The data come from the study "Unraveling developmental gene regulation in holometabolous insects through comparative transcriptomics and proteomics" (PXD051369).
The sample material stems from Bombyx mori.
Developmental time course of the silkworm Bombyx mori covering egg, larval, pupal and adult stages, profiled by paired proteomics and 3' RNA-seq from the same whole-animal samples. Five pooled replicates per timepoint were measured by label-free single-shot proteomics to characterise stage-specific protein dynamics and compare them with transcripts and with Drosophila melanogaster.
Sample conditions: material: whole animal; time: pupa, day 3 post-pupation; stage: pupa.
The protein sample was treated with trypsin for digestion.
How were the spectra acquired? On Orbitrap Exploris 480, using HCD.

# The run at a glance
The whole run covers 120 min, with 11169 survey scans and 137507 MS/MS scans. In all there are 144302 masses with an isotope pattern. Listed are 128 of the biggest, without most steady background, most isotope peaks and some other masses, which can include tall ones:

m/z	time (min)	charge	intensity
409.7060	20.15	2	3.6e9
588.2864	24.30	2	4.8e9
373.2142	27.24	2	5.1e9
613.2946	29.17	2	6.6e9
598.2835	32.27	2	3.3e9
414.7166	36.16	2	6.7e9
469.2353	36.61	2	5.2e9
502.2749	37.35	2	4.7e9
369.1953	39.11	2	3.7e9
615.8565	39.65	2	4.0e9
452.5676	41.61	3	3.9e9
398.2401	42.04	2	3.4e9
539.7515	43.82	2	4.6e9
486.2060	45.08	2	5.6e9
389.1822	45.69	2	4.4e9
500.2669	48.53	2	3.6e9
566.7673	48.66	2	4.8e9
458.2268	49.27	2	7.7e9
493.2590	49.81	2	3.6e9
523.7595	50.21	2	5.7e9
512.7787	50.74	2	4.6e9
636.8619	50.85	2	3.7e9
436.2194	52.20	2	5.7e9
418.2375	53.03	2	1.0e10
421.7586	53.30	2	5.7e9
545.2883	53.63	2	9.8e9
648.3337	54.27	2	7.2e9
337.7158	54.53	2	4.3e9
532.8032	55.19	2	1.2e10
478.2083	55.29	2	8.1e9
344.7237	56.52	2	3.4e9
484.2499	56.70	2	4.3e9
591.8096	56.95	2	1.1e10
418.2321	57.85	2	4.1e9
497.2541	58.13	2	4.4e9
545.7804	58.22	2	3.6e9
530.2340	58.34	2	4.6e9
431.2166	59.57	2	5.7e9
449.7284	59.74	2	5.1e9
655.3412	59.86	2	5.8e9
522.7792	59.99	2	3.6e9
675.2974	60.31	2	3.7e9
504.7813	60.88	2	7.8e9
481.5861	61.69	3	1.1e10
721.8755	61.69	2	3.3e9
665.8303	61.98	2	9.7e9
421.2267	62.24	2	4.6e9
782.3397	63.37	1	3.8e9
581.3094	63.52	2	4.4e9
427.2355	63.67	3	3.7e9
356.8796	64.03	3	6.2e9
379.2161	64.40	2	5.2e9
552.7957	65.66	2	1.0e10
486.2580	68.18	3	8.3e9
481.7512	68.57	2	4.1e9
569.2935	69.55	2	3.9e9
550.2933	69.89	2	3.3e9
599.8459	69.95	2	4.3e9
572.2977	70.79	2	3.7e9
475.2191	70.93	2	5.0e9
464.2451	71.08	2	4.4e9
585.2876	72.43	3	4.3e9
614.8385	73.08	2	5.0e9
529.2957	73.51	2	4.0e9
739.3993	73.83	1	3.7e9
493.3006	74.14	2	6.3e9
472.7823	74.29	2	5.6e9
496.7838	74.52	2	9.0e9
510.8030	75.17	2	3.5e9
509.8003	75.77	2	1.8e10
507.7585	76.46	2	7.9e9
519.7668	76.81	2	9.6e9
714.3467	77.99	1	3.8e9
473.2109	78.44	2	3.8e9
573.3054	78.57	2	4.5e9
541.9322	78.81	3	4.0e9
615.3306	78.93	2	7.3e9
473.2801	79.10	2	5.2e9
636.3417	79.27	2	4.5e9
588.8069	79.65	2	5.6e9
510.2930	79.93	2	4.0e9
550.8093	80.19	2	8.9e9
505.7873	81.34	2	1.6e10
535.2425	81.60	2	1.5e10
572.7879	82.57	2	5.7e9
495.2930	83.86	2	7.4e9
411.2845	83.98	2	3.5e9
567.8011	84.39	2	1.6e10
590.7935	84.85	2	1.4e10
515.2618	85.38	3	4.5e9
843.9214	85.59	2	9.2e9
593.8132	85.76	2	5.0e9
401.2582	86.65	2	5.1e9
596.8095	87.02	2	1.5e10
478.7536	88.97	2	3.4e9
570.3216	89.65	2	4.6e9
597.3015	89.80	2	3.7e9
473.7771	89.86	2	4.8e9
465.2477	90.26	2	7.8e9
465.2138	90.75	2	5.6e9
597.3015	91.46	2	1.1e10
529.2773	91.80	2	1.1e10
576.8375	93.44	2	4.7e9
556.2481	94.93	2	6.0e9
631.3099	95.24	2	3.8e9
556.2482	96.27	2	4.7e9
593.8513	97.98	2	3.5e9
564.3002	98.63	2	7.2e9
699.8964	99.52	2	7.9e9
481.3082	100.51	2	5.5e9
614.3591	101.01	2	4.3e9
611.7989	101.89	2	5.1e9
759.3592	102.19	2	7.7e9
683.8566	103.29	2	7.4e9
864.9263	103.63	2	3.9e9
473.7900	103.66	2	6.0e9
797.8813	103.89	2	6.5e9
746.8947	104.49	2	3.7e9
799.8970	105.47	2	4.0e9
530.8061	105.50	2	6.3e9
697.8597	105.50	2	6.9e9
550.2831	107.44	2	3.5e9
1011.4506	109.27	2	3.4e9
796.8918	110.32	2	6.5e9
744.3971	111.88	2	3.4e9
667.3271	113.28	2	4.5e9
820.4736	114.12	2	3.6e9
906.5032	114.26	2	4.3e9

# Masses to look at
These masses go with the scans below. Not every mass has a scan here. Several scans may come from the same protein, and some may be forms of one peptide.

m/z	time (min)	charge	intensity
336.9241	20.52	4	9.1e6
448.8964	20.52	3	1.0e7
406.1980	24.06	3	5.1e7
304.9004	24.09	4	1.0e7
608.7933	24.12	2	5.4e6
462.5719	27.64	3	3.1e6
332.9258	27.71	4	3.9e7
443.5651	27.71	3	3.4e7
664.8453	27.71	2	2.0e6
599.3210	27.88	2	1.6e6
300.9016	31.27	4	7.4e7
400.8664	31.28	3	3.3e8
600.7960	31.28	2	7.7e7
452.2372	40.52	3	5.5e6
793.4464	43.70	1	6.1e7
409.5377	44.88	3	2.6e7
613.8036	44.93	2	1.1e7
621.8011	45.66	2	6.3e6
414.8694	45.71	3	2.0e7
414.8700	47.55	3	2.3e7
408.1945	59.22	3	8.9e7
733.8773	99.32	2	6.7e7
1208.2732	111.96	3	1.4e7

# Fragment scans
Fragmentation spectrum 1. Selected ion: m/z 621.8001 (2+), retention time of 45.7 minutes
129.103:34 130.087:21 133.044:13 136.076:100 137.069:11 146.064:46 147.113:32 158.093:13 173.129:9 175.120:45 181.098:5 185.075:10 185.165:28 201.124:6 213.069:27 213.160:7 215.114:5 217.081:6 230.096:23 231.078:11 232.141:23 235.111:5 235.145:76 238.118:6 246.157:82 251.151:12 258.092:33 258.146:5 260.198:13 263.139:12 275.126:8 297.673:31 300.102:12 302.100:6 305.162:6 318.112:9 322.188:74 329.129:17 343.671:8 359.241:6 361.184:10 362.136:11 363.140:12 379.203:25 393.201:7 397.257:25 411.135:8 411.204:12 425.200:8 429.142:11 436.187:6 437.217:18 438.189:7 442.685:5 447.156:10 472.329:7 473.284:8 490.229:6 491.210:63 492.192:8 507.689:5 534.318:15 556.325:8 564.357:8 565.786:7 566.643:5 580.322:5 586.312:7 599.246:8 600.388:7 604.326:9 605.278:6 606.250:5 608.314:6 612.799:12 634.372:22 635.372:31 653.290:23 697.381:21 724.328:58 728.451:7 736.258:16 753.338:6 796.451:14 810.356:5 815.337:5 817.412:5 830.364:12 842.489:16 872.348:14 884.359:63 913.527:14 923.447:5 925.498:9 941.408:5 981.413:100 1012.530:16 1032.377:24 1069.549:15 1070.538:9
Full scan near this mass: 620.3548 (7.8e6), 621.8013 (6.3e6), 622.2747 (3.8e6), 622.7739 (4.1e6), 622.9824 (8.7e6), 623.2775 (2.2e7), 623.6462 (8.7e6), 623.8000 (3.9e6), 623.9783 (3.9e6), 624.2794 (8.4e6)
Annotated peaks: y1 +K = 147.113 | y2 +L = 260.198 | y3 +H = 397.257 | y4 +H = 534.318 | y5 +Y = 697.381 | y6 +V = 796.451 | y7 +E = 925.498 | y8 +S = 1012.530 | y9 +G = 1069.549 | b2 +(+42.01)-MG = 231.078 | b3 +S = 318.112 | b4 +E = 447.156 | y1-H2O = 129.103 | y1-NH3 = 130.087 | b2-H2O = 213.069 | b3-H2O = 300.102 | b4-H2O = 429.142 | a1 = 146.064 | parent-H2O^2 = 612.799 | int. YHH = 438.189 | imm(Y) = 136.076
Ranking:
* (+42.01)-MGSEVYHHLK (favoured)

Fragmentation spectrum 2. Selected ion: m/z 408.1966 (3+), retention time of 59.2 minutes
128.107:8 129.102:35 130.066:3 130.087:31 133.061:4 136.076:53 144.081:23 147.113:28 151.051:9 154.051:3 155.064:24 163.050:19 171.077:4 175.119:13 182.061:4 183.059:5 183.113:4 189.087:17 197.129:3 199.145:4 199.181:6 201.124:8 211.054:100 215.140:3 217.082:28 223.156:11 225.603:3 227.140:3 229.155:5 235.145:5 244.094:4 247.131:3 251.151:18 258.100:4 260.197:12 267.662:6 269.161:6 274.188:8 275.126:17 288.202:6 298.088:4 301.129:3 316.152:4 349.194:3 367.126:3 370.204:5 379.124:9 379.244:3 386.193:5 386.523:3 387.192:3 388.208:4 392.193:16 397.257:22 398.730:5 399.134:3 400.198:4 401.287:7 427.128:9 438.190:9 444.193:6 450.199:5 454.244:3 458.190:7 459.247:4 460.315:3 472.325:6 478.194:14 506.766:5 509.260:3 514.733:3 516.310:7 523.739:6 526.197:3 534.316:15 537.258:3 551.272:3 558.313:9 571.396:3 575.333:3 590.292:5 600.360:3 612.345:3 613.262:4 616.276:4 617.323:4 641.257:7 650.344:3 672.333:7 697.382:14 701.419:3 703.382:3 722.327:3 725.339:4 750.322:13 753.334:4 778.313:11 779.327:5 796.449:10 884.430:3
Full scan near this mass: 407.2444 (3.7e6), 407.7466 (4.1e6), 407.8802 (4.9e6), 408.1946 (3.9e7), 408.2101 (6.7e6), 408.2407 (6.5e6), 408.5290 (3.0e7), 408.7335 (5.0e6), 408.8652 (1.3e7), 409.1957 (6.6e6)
Annotated peaks: none made
Ranking: no reliable match

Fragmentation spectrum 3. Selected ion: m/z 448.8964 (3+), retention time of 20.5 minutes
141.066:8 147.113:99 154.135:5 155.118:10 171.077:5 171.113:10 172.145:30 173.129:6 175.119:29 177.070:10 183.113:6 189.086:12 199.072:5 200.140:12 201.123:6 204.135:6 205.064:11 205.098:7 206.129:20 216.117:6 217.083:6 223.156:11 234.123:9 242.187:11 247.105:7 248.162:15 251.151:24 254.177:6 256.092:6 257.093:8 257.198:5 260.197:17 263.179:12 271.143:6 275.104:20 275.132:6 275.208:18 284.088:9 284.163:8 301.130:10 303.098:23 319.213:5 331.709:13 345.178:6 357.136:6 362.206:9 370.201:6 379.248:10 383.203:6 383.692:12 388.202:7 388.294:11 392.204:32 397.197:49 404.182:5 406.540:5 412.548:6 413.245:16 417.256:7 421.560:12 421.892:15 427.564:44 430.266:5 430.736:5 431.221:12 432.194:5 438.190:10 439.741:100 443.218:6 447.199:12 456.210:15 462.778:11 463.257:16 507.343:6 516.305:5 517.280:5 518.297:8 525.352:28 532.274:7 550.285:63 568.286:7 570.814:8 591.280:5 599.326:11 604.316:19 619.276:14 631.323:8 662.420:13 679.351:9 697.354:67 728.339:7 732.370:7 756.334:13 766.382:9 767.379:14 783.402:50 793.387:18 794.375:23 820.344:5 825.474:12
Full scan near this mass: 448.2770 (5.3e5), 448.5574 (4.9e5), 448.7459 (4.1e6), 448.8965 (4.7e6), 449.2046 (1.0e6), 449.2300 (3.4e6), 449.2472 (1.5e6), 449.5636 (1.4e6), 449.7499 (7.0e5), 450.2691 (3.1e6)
Annotated peaks: y1 +K = 147.113 | y2 +K = 275.208 | y3 +L = 388.294 | y4 +H = 525.352 | y4^2 = 263.179 | y5 +H = 662.420 | y5^2 = 331.709 | y6 +Y = 825.474 | y6^2 = 413.245 | y7^2 +V = 462.778 | y9^2 +SE = 570.814 | y10^2 +G = 599.326 | b2 +M(+15.99)G = 205.064 | y2-H2O = 257.198 | y4-H2O = 507.343 | y8-H2O^2 = 518.297 | b2-CH4SO = 141.066 | b5-CH4SO = 456.210 | b6-CH4SO = 619.276 | b7-CH4SO = 756.334 | b10-NH3^2 = 591.280 | a2 = 177.070 | parent-CH4SO^3 = 427.564 | parent-NH3^3 = 443.218 | int. HLK = 379.248 | int. YHH = 438.190 | int. HHLK = 516.305
Ranking:
* M(+15.99)GSEVYHHLKK (secure)

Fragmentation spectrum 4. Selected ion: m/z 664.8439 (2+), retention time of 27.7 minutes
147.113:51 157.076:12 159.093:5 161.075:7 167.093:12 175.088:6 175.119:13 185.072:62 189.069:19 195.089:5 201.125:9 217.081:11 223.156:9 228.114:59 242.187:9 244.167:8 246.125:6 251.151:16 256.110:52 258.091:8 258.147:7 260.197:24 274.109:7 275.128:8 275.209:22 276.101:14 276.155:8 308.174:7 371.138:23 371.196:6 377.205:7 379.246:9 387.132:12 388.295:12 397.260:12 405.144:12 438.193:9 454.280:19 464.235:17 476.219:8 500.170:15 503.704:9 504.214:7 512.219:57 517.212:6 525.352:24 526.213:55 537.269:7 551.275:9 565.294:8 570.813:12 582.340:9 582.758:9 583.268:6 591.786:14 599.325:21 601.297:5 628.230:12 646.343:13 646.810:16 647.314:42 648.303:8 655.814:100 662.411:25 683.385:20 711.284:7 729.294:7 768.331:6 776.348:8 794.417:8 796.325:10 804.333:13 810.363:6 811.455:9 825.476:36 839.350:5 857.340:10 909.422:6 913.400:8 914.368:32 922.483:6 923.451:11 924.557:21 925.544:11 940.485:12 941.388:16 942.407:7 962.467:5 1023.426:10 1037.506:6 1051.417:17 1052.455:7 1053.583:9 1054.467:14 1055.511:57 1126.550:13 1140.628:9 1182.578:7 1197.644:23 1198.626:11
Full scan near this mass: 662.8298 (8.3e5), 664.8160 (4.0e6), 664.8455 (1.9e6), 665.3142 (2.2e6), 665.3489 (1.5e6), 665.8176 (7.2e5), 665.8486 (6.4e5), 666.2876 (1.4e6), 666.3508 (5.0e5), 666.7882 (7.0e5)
Compared with scan 3, the neutral mass is about 15.99 Da lighter. Recurring here: that scan's y1, y2, y3, y4, y5, y6, y9^2 and y10^2. Shifted by that mass: that scan's b2 to 189.069.
Annotated peaks: y1 +K = 147.113 | y2 +K = 275.209 | y3 +L = 388.295 | y4 +H = 525.352 | y5 +H = 662.411 | y6 +Y = 825.476 | y7 +V = 924.557 | y8 +E = 1053.583 | y9 +S = 1140.628 | y9^2 = 570.813 | y10 +G = 1197.644 | y10^2 = 599.325 | b2 +MG = 189.069 | b3 +S = 276.101 | b4 +E = 405.144 | b5 +V = 504.214 | b7 +YH = 804.333 | b8 +H = 941.388 | b9 +L = 1054.467 | b10 +K = 1182.578 | b10^2 = 591.786 | b3-H2O = 258.091 | b4-H2O = 387.132 | b10-NH3^2 = 583.268 | a2 = 161.075 | a5 = 476.219 | a8 = 913.400 | int. HLK = 379.246 | int. YHHL = 551.275
Ranking:
* MGSEVYHHLKK (secure)

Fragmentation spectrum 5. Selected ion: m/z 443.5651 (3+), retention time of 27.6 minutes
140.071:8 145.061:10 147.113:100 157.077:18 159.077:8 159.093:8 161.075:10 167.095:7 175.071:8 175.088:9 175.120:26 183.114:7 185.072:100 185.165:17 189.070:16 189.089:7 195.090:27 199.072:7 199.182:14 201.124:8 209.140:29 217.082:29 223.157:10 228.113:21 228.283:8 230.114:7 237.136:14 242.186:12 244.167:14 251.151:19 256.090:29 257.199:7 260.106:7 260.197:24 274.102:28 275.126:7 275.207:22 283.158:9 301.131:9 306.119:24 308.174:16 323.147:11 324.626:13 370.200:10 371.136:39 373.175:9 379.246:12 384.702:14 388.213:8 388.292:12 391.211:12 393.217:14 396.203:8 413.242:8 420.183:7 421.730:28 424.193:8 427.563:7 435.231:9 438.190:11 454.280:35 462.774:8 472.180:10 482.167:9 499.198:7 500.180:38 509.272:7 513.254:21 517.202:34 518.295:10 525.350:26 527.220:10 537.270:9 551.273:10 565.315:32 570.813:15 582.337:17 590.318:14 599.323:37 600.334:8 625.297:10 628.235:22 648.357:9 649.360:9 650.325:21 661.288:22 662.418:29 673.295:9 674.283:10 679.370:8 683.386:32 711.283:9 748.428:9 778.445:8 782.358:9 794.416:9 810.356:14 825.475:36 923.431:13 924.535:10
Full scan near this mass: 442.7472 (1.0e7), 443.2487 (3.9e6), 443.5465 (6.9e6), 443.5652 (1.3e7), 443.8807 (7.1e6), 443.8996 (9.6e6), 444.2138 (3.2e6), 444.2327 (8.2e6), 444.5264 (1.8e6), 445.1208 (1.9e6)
Same neutral mass as scan 4, in a different charge state and at about the same time. The peaks in common include scan 4's y1, y2, y3, y4, y5, y6, y9^2 and y10^2.
Annotated peaks: y1 +K = 147.113 | y2 +K = 275.207 | y3 +L = 388.292 | y4 +H = 525.350 | y5 +H = 662.418 | y6 +Y = 825.475 | y6^2 = 413.242 | y7 +V = 924.535 | y7^2 = 462.774 | y9^2 +SE = 570.813 | y10^2 +G = 599.323 | b2 +MG = 189.070 | y2-H2O = 257.199 | y8-H2O^2 = 518.295 | y10-H2O^2 = 590.318 | a2 = 161.075 | int. GSE = 274.102 | int. GSEV = 373.175 | int. HLK = 379.246 | int. HHL = 388.213 | int. YHH = 438.190 | int. YHHL = 551.273
Ranking:
* MGSEVYHHLKK (secure)

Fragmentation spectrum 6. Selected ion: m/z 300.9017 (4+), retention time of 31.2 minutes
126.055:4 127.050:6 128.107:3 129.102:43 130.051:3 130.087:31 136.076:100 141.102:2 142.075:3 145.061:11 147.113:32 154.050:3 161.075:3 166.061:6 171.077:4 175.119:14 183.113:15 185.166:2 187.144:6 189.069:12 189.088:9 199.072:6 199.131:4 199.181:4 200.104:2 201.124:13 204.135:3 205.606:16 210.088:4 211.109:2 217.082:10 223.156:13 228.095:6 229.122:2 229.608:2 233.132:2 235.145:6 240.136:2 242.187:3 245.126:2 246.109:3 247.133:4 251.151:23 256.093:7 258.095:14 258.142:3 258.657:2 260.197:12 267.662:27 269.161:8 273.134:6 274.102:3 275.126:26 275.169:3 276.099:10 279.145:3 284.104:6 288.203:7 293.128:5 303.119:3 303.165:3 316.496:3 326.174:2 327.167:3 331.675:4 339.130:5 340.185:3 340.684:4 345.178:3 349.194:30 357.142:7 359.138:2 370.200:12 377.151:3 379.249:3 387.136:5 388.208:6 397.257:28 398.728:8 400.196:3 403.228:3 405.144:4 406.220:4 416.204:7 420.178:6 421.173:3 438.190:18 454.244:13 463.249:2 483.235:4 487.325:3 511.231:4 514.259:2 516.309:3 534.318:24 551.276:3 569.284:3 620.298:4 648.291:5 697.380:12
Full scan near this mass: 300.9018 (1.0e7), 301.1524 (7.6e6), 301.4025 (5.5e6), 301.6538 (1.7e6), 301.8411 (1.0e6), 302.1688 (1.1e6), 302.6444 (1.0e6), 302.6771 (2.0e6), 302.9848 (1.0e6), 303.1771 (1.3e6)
Against scan 4, this peptide measures about 128.10 Da lighter. The peaks in common include scan 4's b2, b3, b4 and y1. Shifted by that mass: that scan's y3 to 260.197 (y2 here), y4 to 397.257 (y3 here), y5 to 534.318 (y4 here), y6 to 697.380 (y5 here).
Annotated peaks: y1 +K = 147.113 | y2 +L = 260.197 | y3 +H = 397.257 | y3^2 = 199.131 | y4 +H = 534.318 | y4^2 = 267.662 | y5 +Y = 697.380 | y5^2 = 349.194 | y5^3 = 233.132 | y6^2 +V = 398.728 | y7^2 +E = 463.249 | b2 +MG = 189.069 | b3 +S = 276.099 | b4 +E = 405.144 | y1-H2O = 129.102 | y1-NH3 = 130.087 | y2-H2O = 242.187 | y3-H2O = 379.249 | y4-H2O = 516.309 | y5-NH3^2 = 340.684 | y7-H2O^2 = 454.244 | b4-H2O = 387.136 | a2 = 161.075 | a4 = 377.151 | int. GS-H2O = 127.050 | int. GS = 145.061 | int. SE-CO = 189.088 | int. SE-H2O = 199.072 | int. SE = 217.082 | int. HL-CO = 223.156 | int. HH-CO = 247.133 | int. HL = 251.151 | int. GSE-H2O = 256.093 | int. GSE = 274.102 | int. HH = 275.126 | int. HHL = 388.208 | int. VYH = 400.196 | int. YHH = 438.190 | int. YHHL = 551.276 | imm(Y) = 136.076
Ranking:
* MGSEVYHHLK (secure)

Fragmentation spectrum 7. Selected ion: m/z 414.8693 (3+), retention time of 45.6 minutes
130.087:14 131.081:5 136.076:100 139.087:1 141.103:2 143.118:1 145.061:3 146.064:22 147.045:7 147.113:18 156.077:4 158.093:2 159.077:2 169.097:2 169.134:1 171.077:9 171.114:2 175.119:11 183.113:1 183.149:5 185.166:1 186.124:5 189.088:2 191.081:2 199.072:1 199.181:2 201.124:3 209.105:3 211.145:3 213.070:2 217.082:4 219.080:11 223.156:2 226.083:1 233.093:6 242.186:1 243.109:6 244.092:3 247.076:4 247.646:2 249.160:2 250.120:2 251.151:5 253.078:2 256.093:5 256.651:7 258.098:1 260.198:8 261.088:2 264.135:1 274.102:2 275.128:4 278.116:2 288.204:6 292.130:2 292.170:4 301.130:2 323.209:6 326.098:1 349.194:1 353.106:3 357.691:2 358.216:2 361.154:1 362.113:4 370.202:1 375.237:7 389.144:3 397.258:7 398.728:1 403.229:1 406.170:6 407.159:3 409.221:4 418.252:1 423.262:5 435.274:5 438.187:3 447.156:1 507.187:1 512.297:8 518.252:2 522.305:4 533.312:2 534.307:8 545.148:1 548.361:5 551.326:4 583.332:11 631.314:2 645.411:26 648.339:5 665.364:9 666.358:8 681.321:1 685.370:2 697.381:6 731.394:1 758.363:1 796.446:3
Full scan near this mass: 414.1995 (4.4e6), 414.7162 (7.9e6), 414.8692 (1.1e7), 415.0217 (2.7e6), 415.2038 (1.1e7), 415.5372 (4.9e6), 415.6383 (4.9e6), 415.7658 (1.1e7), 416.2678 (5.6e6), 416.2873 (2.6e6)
Against scan 6, this peptide measures about 42.01 Da heavier. The peaks in common include scan 6's y1, y2, y3, y5, y5^2 and y6^2. Shifted by that mass: that scan's b4 to 447.156.
Annotated peaks: y1 +K = 147.113 | y2 +L = 260.198 | y3 +H = 397.258 | y5 +YH = 697.381 | y5^2 = 349.194 | y6 +V = 796.446 | y6^2 = 398.728 | b4 = 447.156 | y1-NH3 = 130.087 | y2-H2O = 242.186 | b2-H2O = 213.070 | a1 = 146.064 | int. GSE-H2O = 256.093 | int. GSE = 274.102 | int. YHH = 438.187 | imm(Y) = 136.076
Ranking:
* (+42.01)-MGSEVYHHLK (probable)

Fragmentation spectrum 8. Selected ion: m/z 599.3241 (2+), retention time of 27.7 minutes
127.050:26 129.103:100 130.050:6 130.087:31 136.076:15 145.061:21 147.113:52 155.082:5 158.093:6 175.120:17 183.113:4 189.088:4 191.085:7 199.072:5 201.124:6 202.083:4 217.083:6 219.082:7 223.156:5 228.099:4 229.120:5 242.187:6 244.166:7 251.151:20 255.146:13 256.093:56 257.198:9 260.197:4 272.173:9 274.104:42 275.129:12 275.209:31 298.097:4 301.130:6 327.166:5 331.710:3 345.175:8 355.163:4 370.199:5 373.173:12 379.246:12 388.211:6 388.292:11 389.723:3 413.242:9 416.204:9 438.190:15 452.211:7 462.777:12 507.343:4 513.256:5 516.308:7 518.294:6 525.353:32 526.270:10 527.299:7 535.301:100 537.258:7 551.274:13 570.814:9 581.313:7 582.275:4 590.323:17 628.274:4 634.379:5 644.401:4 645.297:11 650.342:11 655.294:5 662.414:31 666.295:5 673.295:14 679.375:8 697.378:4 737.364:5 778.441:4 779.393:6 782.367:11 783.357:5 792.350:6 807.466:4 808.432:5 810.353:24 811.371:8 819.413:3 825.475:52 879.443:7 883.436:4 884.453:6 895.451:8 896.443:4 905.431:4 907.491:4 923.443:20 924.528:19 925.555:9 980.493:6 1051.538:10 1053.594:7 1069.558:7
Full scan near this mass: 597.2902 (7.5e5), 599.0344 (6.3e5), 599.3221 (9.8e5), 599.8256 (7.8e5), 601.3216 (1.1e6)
Against scan 4, the neutral mass is about 131.04 Da lighter. The peaks in common include that scan's y1, y2, y3, y4, y5, y6, y8 and y9^2. Moved by the same mass: that scan's b3 to 145.061 (b2 here), b4 to 274.104 (b3 here), b5 to 373.173 (b4 here), b7 to 673.295 (b6 here), b8 to 810.353 (b7 here).
Annotated peaks: y1 +K = 147.113 | y2 +K = 275.209 | y3 +L = 388.292 | y4 +H = 525.353 | y5 +H = 662.414 | y5^2 = 331.710 | y6 +Y = 825.475 | y6^2 = 413.242 | y7^2 +V = 462.777 | y8 +E = 1053.594 | y8^2 = 527.299 | y9^2 +S = 570.814 | b2 +GS = 145.061 | b3 +E = 274.104 | b4 +V = 373.173 | b6 +YH = 673.295 | b7 +H = 810.353 | b8 +L = 923.443 | b9 +K = 1051.538 | b9^2 = 526.270 | y1-H2O = 129.103 | y1-NH3 = 130.087 | y2-H2O = 257.198 | y4-H2O = 507.343 | y8-H2O^2 = 518.294 | b2-H2O = 127.050 | b3-H2O = 256.093 | b4-H2O = 355.163 | b6-H2O = 655.294 | b7-H2O = 792.350 | b8-H2O = 905.431 | a4 = 345.175 | a6 = 645.297 | a7 = 782.367 | a8 = 895.451 | parent-H2O^2 = 590.323 | int. SE-CO = 189.088 | int. SE-H2O = 199.072 | int. EV-CO = 201.124 | int. SE = 217.083 | int. HL-CO = 223.156 | int. EV = 229.120 | int. LK = 242.187 | int. HL = 251.151 | int. YH = 301.130 | int. HLK = 379.246 | int. HHL = 388.211 | int. YHH = 438.190 | int. HHLK = 516.308 | int. VYHH = 537.258 | int. YHHL = 551.274 | imm(Y) = 136.076
Ranking:
* GSEVYHHLKK (secure)

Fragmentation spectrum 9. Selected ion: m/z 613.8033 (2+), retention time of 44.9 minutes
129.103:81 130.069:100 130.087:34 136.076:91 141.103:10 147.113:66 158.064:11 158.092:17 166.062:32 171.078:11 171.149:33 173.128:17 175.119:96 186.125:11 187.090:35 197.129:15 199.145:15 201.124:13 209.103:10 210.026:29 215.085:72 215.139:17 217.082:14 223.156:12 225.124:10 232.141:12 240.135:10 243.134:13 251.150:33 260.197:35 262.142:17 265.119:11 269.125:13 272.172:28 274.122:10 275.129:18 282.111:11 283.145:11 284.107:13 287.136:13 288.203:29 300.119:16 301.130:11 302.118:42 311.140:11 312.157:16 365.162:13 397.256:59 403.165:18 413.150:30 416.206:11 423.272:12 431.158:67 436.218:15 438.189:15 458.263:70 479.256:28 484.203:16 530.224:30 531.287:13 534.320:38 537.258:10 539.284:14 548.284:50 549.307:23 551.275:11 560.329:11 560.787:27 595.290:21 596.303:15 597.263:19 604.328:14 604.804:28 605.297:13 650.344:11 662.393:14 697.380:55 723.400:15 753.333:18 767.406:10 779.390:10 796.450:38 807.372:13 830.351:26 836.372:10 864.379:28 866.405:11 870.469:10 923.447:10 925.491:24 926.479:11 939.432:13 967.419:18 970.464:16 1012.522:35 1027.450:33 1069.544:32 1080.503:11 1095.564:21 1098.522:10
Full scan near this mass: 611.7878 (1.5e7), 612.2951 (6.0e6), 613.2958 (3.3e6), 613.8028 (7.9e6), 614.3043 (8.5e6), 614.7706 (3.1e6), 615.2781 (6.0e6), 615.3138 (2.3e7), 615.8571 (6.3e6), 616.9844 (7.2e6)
Compared with scan 6, the neutral mass is about 26.01 Da heavier. Shared peaks include scan 6's y1, y2, y3, y4 and y5. Shifted by that mass: that scan's b2 to 215.085, b3 to 302.118, b4 to 431.158.
Annotated peaks: y1 +K = 147.113 | y2 +L = 260.197 | y3 +H = 397.256 | y4 +H = 534.320 | y5 +Y = 697.380 | y6 +V = 796.450 | y7 +E = 925.491 | y8 +S = 1012.522 | y9 +G = 1069.544 | b1 +(+26.02)-M = 158.064 | b2 +G = 215.085 | b3 +S = 302.118 | b4 +E = 431.158 | b5 +V = 530.224 | b7 +YH = 830.351 | b8 +H = 967.419 | b8^2 = 484.203 | b9 +L = 1080.503 | y1-H2O = 129.103 | y1-NH3 = 130.087 | b3-H2O = 284.107 | b4-H2O = 413.150 | a1 = 130.069 | a2 = 187.090 | a3 = 274.122 | a4 = 403.165 | parent-H2O^2 = 604.804 | parent-NH3^2 = 605.297 | int. SE = 217.082 | int. HL-CO = 223.156 | int. HL = 251.150 | int. YH = 301.130 | int. YHH = 438.189 | int. VYHH = 537.258 | int. YHHL = 551.275 | imm(Y) = 136.076
Ranking:
* (+26.02)-MGSEVYHHLK (probable)

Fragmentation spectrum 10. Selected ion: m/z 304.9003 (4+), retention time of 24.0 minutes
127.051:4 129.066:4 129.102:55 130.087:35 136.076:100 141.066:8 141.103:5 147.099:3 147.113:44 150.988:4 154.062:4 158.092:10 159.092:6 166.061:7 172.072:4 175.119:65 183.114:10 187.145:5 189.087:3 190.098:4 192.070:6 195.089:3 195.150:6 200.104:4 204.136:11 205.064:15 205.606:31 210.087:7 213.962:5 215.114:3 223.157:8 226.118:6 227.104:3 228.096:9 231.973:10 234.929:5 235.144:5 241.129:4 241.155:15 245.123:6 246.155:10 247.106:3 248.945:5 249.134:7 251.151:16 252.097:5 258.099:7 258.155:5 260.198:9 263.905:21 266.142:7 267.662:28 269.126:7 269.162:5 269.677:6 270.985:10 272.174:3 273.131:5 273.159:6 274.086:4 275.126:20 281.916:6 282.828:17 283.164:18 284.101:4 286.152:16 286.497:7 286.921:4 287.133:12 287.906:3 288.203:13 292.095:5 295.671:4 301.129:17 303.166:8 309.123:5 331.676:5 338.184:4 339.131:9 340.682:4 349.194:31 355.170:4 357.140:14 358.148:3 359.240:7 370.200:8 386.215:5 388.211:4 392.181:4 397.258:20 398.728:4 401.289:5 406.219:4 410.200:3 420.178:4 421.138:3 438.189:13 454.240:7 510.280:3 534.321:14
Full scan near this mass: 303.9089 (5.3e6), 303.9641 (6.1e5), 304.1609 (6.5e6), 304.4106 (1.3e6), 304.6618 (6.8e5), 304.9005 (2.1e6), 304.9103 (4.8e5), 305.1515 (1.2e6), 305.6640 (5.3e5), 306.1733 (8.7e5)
Compared with scan 6, the neutral mass is about 15.99 Da heavier. Recurring here: scan 6's y1, y2, y3, y4, y4^2, y5^2 and y6^2. Moved by the same mass: that scan's b2 to 205.064, b3 to 292.095, b4 to 421.138.
Annotated peaks: y1 +K = 147.113 | y2 +L = 260.198 | y3 +H = 397.258 | y4 +H = 534.321 | y4^2 = 267.662 | y5^2 +Y = 349.194 | y6^2 +V = 398.728 | y8^3 +SE = 338.184 | b2 +M(+15.99)G = 205.064 | b3 +S = 292.095 | b4 +E = 421.138 | y1-H2O = 129.102 | y1-NH3 = 130.087 | y5-NH3^2 = 340.682 | y7-H2O^2 = 454.240 | b2-CH4SO = 141.066 | b3-CH4SO = 228.096 | b3-H2O = 274.086 | b4-CH4SO = 357.140 | int. HHL = 388.211 | int. EVY = 392.181 | int. YHH = 438.189 | imm(Y) = 136.076
Ranking:
* M(+15.99)GSEVYHHLK (secure)

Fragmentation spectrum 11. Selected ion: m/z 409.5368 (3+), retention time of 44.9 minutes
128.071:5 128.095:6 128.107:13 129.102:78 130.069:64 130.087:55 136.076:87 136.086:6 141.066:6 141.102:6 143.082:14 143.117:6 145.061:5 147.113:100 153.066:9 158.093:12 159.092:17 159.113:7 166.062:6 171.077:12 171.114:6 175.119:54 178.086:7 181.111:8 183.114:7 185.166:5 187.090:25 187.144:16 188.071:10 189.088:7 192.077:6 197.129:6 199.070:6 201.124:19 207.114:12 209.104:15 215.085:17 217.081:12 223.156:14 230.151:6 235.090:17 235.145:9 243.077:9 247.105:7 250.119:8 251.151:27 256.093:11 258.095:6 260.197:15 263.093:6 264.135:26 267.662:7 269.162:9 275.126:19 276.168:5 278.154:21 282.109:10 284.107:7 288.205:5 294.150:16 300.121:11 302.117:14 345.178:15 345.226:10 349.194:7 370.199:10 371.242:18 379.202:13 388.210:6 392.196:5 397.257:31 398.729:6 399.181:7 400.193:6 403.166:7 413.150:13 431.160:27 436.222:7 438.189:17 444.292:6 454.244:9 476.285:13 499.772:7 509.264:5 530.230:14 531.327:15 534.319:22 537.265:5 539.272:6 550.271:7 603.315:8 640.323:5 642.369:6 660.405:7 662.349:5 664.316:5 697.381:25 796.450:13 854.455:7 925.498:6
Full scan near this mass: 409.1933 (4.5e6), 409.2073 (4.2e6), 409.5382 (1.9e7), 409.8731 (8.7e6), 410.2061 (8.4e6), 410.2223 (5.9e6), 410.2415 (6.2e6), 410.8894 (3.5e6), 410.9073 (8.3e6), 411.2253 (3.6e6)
The same neutral mass as scan 9, in a different charge state and at about the same time. Shared peaks include scan 9's b5, y1, y2, y3, y4, y5, y6 and y7.
Annotated peaks: y1 +K = 147.113 | y2 +L = 260.197 | y3 +H = 397.257 | y4 +H = 534.319 | y4^2 = 267.662 | y5 +Y = 697.381 | y5^2 = 349.194 | y6 +V = 796.450 | y6^2 = 398.729 | y7 +E = 925.498 | b2 +(+26.02)-MG = 215.085 | b3 +S = 302.117 | b4 +E = 431.160 | b5 +V = 530.230 | y1-H2O = 129.102 | y1-NH3 = 130.087 | y7-H2O^2 = 454.244 | b3-H2O = 284.107 | b4-H2O = 413.150 | a1 = 130.069 | a2 = 187.090 | a4 = 403.166 | int. HHL = 388.210 | int. YHH = 438.189 | imm(Y) = 136.076
Ranking:
* (+26.02)-MGSEVYHHLK (probable)

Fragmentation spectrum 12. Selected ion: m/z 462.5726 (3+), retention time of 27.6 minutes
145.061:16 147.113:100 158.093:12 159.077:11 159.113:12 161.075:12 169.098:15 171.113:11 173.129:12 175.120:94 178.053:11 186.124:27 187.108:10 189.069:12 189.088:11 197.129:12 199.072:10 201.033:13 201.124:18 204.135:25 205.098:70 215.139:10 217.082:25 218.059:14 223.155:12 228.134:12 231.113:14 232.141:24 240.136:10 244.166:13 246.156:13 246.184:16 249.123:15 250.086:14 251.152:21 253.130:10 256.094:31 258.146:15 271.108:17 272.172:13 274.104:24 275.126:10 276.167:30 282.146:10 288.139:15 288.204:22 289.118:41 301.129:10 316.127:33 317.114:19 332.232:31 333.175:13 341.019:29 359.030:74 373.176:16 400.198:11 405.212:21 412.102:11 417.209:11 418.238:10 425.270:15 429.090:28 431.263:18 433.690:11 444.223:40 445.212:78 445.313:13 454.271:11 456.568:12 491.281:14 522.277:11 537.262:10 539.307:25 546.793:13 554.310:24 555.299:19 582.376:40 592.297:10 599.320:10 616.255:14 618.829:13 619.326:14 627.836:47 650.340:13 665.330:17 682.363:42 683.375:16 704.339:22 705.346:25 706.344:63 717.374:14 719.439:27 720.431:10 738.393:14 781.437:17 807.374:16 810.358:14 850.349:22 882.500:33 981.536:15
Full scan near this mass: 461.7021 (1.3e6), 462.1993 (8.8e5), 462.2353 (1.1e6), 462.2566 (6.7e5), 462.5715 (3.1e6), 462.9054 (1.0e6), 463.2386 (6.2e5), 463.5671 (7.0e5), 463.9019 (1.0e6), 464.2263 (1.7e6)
Relative to scan 5, the neutral mass is about 57.02 Da heavier. The peaks in common include scan 5's b2. Shifted by that mass: scan 5's y1 to 204.135, y2 to 332.232, y3 to 445.313, y4 to 582.376, y5 to 719.439.
Annotated peaks: y1 +K(+57.02) = 204.135 | y2 +K = 332.232 | y3 +L = 445.313 | y4 +H = 582.376 | y5 +H = 719.439 | y6 +Y = 882.500 | y7^2 +V = 491.281 | y9^2 +SE = 599.320 | y10^2 +G = 627.836 | b2 +MG = 189.069 | y1-H2O = 186.124 | y1-NH3 = 187.108 | y8-H2O^2 = 546.793 | y10-H2O^2 = 618.829 | y10-NH3^2 = 619.326 | a2 = 161.075 | parent-H2O^3 = 456.568
Ranking:
* MGSEVYHHLKK(+57.02) (uncertain)
* MGSEVYHHLK(+57.02)K (outside chance)
Positional isomers that this scan does not fully resolve.

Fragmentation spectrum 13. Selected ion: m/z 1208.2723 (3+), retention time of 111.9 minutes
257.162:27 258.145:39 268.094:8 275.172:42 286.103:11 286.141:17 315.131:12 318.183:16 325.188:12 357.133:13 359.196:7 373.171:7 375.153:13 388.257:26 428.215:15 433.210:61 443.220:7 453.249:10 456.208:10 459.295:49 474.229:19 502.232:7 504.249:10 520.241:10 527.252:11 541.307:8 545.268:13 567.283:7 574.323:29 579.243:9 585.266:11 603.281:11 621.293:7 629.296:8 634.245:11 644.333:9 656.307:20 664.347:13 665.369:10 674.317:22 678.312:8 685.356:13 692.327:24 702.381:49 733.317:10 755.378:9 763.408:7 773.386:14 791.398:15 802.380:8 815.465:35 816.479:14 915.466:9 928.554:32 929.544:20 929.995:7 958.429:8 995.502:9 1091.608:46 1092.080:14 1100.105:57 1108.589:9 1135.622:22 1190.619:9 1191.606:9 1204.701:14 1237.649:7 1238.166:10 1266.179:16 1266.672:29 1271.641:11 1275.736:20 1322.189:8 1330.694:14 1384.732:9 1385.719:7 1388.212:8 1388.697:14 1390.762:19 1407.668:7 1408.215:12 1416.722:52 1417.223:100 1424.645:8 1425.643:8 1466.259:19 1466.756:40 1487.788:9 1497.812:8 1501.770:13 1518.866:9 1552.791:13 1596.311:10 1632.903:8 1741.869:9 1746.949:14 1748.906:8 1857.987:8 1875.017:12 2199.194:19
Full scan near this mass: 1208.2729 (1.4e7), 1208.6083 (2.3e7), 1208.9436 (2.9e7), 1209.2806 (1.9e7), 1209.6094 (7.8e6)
Annotated peaks: y2 +QK = 275.172 | y3 +I = 388.257 | y4 +A = 459.295 | y5 +D = 574.323 | y6 +Q = 702.381 | y7 +I = 815.465 | y8 +L = 928.554 | y9 +Y = 1091.608 | y10 +L = 1204.701 | y11 +A = 1275.736 | y12 +D = 1390.762 | y13 +K = 1518.866 | y14 +N = 1632.903 | y15 +N = 1746.949 | y16 +Q = 1875.017 | y19 +PNI = 2199.194 | y19^2 = 1100.105 | y20^2 +A = 1135.622 | y22^2 +GF = 1237.649 | y23^2 +G = 1266.179 | y24^2 +E = 1330.694 | y25^2 +D = 1388.212 | y26^2 +G = 1416.722 | y27^2 +V = 1466.259 | y28^2 +A = 1501.770 | b3 +FGL = 318.183 | b4 +D = 433.210 | b5 +S = 520.241 | b6 +T = 621.293 | b7 +A = 692.327 | b8 +V = 791.398 | b15 = 1424.645 | y2-H2O = 257.162 | y2-NH3 = 258.145 | y6-NH3 = 685.356 | y16-NH3 = 1857.987 | y24-NH3^2 = 1322.189 | y26-NH3^2 = 1408.215 | b5-H2O = 502.232 | b6-H2O = 603.281 | b7-H2O = 674.317 | b8-H2O = 773.386 | a8 = 763.408 | int. GLD = 286.141 | int. QDA = 315.131 | int. PNI = 325.188 | int. STAV = 359.196 | int. GLDS = 373.171 | int. DSTA = 375.153 | int. IQDA = 428.215 | int. PNIQ = 453.249 | y23^2 iso1 = 1266.672 | y26^2 iso1 = 1417.223 | b15 iso1 = 1425.643 | y27^2 iso1 = 1466.756
Ranking:
* FGLDSTAVGDEGGFAPNIQNNKDALYLIQDAIQK (secure)

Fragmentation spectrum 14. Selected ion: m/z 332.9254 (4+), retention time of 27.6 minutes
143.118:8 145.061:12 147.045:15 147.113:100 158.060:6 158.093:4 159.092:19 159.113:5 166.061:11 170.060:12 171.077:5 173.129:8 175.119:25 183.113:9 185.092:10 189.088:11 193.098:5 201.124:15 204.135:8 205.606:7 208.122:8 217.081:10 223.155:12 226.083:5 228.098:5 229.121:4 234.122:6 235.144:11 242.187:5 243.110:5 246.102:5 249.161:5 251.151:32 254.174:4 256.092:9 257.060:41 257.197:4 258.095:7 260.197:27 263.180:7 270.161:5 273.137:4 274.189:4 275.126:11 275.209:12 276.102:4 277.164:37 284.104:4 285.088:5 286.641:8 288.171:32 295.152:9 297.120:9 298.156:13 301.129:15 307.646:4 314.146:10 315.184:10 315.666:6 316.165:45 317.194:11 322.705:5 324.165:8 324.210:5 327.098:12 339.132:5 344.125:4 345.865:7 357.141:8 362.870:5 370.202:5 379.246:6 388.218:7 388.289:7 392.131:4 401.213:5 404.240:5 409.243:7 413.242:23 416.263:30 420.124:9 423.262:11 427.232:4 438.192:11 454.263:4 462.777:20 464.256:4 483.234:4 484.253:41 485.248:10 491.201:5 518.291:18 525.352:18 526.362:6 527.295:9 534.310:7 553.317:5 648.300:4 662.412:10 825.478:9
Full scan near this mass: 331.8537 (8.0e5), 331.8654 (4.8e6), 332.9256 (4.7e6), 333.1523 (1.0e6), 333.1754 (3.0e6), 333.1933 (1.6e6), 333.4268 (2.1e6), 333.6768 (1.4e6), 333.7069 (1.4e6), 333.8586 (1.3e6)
Same neutral mass as scan 4, in a different charge state and at about the same time. Shared peaks include scan 4's b3, y1, y2, y3, y4, y5 and y6.
Annotated peaks: y1 +K = 147.113 | y2 +K = 275.209 | y3 +L = 388.289 | y4 +H = 525.352 | y4^2 = 263.180 | y5 +H = 662.412 | y6 +Y = 825.478 | y6^2 = 413.242 | y7^2 +V = 462.777 | y8^2 +E = 527.295 | b3 +MGS = 276.102 | y2-H2O = 257.197 | y7-NH3^2 = 454.263 | y8-H2O^2 = 518.291 | b3-H2O = 258.095 | int. HLK = 379.246 | int. YHH = 438.192
Ranking:
* MGSEVYHHLKK (secure)

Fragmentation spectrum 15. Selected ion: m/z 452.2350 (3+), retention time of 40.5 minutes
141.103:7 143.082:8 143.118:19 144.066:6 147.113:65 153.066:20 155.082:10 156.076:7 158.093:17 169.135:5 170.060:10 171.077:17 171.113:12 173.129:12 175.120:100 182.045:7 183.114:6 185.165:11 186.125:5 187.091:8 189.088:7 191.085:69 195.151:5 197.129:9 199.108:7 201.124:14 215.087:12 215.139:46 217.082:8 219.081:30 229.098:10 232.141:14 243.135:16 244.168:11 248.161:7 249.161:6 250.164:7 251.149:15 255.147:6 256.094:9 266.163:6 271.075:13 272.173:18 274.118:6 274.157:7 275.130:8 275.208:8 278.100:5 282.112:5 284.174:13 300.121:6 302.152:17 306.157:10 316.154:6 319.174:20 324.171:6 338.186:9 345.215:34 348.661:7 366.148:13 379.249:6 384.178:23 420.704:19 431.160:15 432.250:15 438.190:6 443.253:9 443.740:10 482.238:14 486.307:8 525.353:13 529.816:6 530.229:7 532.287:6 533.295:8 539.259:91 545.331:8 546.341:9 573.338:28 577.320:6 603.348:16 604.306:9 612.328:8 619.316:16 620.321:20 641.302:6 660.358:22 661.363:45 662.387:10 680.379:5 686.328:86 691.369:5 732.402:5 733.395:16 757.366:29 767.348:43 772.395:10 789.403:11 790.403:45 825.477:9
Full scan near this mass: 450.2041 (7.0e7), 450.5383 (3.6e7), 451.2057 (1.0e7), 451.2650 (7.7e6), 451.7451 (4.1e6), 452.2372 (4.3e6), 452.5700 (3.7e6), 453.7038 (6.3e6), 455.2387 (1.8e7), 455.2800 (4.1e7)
Annotated peaks: y1 +K = 147.113 | y2 +K = 275.208 | y4 +HL = 525.353 | y6 +YH = 825.477 | b2 +(+26.02)-MG = 215.087 | b4 +SE = 431.160 | b5 +V = 530.229 | a2 = 187.091
Ranking:
* (+26.02)-MGSEVYHHLKK (outside chance)

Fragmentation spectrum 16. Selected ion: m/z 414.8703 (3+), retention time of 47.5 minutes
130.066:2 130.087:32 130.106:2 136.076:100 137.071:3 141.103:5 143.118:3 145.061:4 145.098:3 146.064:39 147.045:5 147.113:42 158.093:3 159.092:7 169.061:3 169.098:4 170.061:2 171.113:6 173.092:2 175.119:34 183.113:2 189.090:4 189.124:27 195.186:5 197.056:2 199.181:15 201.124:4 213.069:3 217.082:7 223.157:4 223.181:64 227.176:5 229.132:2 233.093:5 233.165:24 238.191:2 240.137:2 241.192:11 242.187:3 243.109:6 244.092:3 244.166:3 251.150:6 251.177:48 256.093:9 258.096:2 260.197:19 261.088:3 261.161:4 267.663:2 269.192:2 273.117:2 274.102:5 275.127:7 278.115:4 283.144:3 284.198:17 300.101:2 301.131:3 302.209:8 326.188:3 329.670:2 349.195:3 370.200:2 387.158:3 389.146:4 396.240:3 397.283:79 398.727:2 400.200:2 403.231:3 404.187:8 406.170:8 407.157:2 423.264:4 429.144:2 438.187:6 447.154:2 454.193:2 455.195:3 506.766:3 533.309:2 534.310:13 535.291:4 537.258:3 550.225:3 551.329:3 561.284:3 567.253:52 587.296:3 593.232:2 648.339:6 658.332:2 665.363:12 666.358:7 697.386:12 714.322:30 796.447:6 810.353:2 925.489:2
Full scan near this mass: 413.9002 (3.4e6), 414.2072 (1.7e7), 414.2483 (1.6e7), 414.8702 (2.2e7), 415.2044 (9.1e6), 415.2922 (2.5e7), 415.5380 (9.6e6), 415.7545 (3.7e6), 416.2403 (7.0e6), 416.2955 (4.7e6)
Against scan 9, this peptide measures about 16.00 Da heavier. Shared peaks include scan 9's y1, y2, y4, y5, y6 and y7. Shifted by that mass: scan 9's b4 to 447.154.
Annotated peaks: y1 +K = 147.113 | y2 +L = 260.197 | y4 +HH = 534.310 | y4^2 = 267.663 | y5 +Y = 697.386 | y5^2 = 349.195 | y6 +V = 796.447 | y6^2 = 398.727 | y7 +E = 925.489 | y8^2 +S = 506.766 | b4 = 447.154 | y1-NH3 = 130.087 | y2-H2O = 242.187 | b2-H2O = 213.069 | b3-H2O = 300.101 | b4-H2O = 429.144 | a1 = 146.064 | int. GSE-H2O = 256.093 | int. GSE = 274.102 | int. VYH = 400.200 | int. YHH = 438.187 | int. VYHH = 537.258 | imm(Y) = 136.076
Ranking:
* (+26.02)-M(+15.99)GSEVYHHLK (probable)

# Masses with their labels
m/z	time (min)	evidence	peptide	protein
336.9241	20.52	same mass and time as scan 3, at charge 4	M(+15.99)GSEVYHHLKK	Enolase (A1YQ87)
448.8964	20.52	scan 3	M(+15.99)GSEVYHHLKK	Enolase (A1YQ87)
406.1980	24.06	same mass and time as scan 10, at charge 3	M(+15.99)GSEVYHHLK	Enolase (A1YQ87)
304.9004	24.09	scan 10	M(+15.99)GSEVYHHLK	Enolase (A1YQ87)
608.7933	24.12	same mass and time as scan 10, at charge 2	M(+15.99)GSEVYHHLK	Enolase (A1YQ87)
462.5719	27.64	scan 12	MGSEVYHHLKK(+57.02) (uncertain)	Enolase (A1YQ87), if the peptide is right
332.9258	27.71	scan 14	MGSEVYHHLKK	Enolase (A1YQ87)
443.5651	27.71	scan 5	MGSEVYHHLKK	Enolase (A1YQ87)
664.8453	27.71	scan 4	MGSEVYHHLKK	Enolase (A1YQ87)
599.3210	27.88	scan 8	GSEVYHHLKK	Enolase (A1YQ87)
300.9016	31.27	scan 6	MGSEVYHHLK	Enolase (A1YQ87)
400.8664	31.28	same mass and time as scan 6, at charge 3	MGSEVYHHLK	Enolase (A1YQ87)
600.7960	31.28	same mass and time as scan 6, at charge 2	MGSEVYHHLK	Enolase (A1YQ87)
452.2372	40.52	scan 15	(+26.02)-MGSEVYHHLKK (only a guess)	Enolase (A1YQ87), if the peptide is right
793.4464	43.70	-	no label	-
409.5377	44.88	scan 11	(+26.02)-MGSEVYHHLK	Enolase (A1YQ87)
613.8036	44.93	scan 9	(+26.02)-MGSEVYHHLK	Enolase (A1YQ87)
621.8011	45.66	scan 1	(+42.01)-MGSEVYHHLK (uncertain)	Enolase (A1YQ87), if the peptide is right
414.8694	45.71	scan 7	(+42.01)-MGSEVYHHLK	Enolase (A1YQ87)
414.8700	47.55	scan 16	(+26.02)-M(+15.99)GSEVYHHLK	Enolase (A1YQ87)
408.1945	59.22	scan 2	no label	-
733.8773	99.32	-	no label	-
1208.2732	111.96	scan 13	FGLDSTAVGDEGGFAPNIQNNKDALYLIQDAIQK	Enolase (A1YQ87)

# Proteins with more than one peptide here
- Scans 3, 4, 5, 6, 7, 8, 9, 10, 11, 13, 14 and 16: 4 peptides of Enolase (100037426, A1YQ87). These scans cover residues 184-194 and 200-233 of its 433 residues. Scans 1, 12 and 15 may belong here too.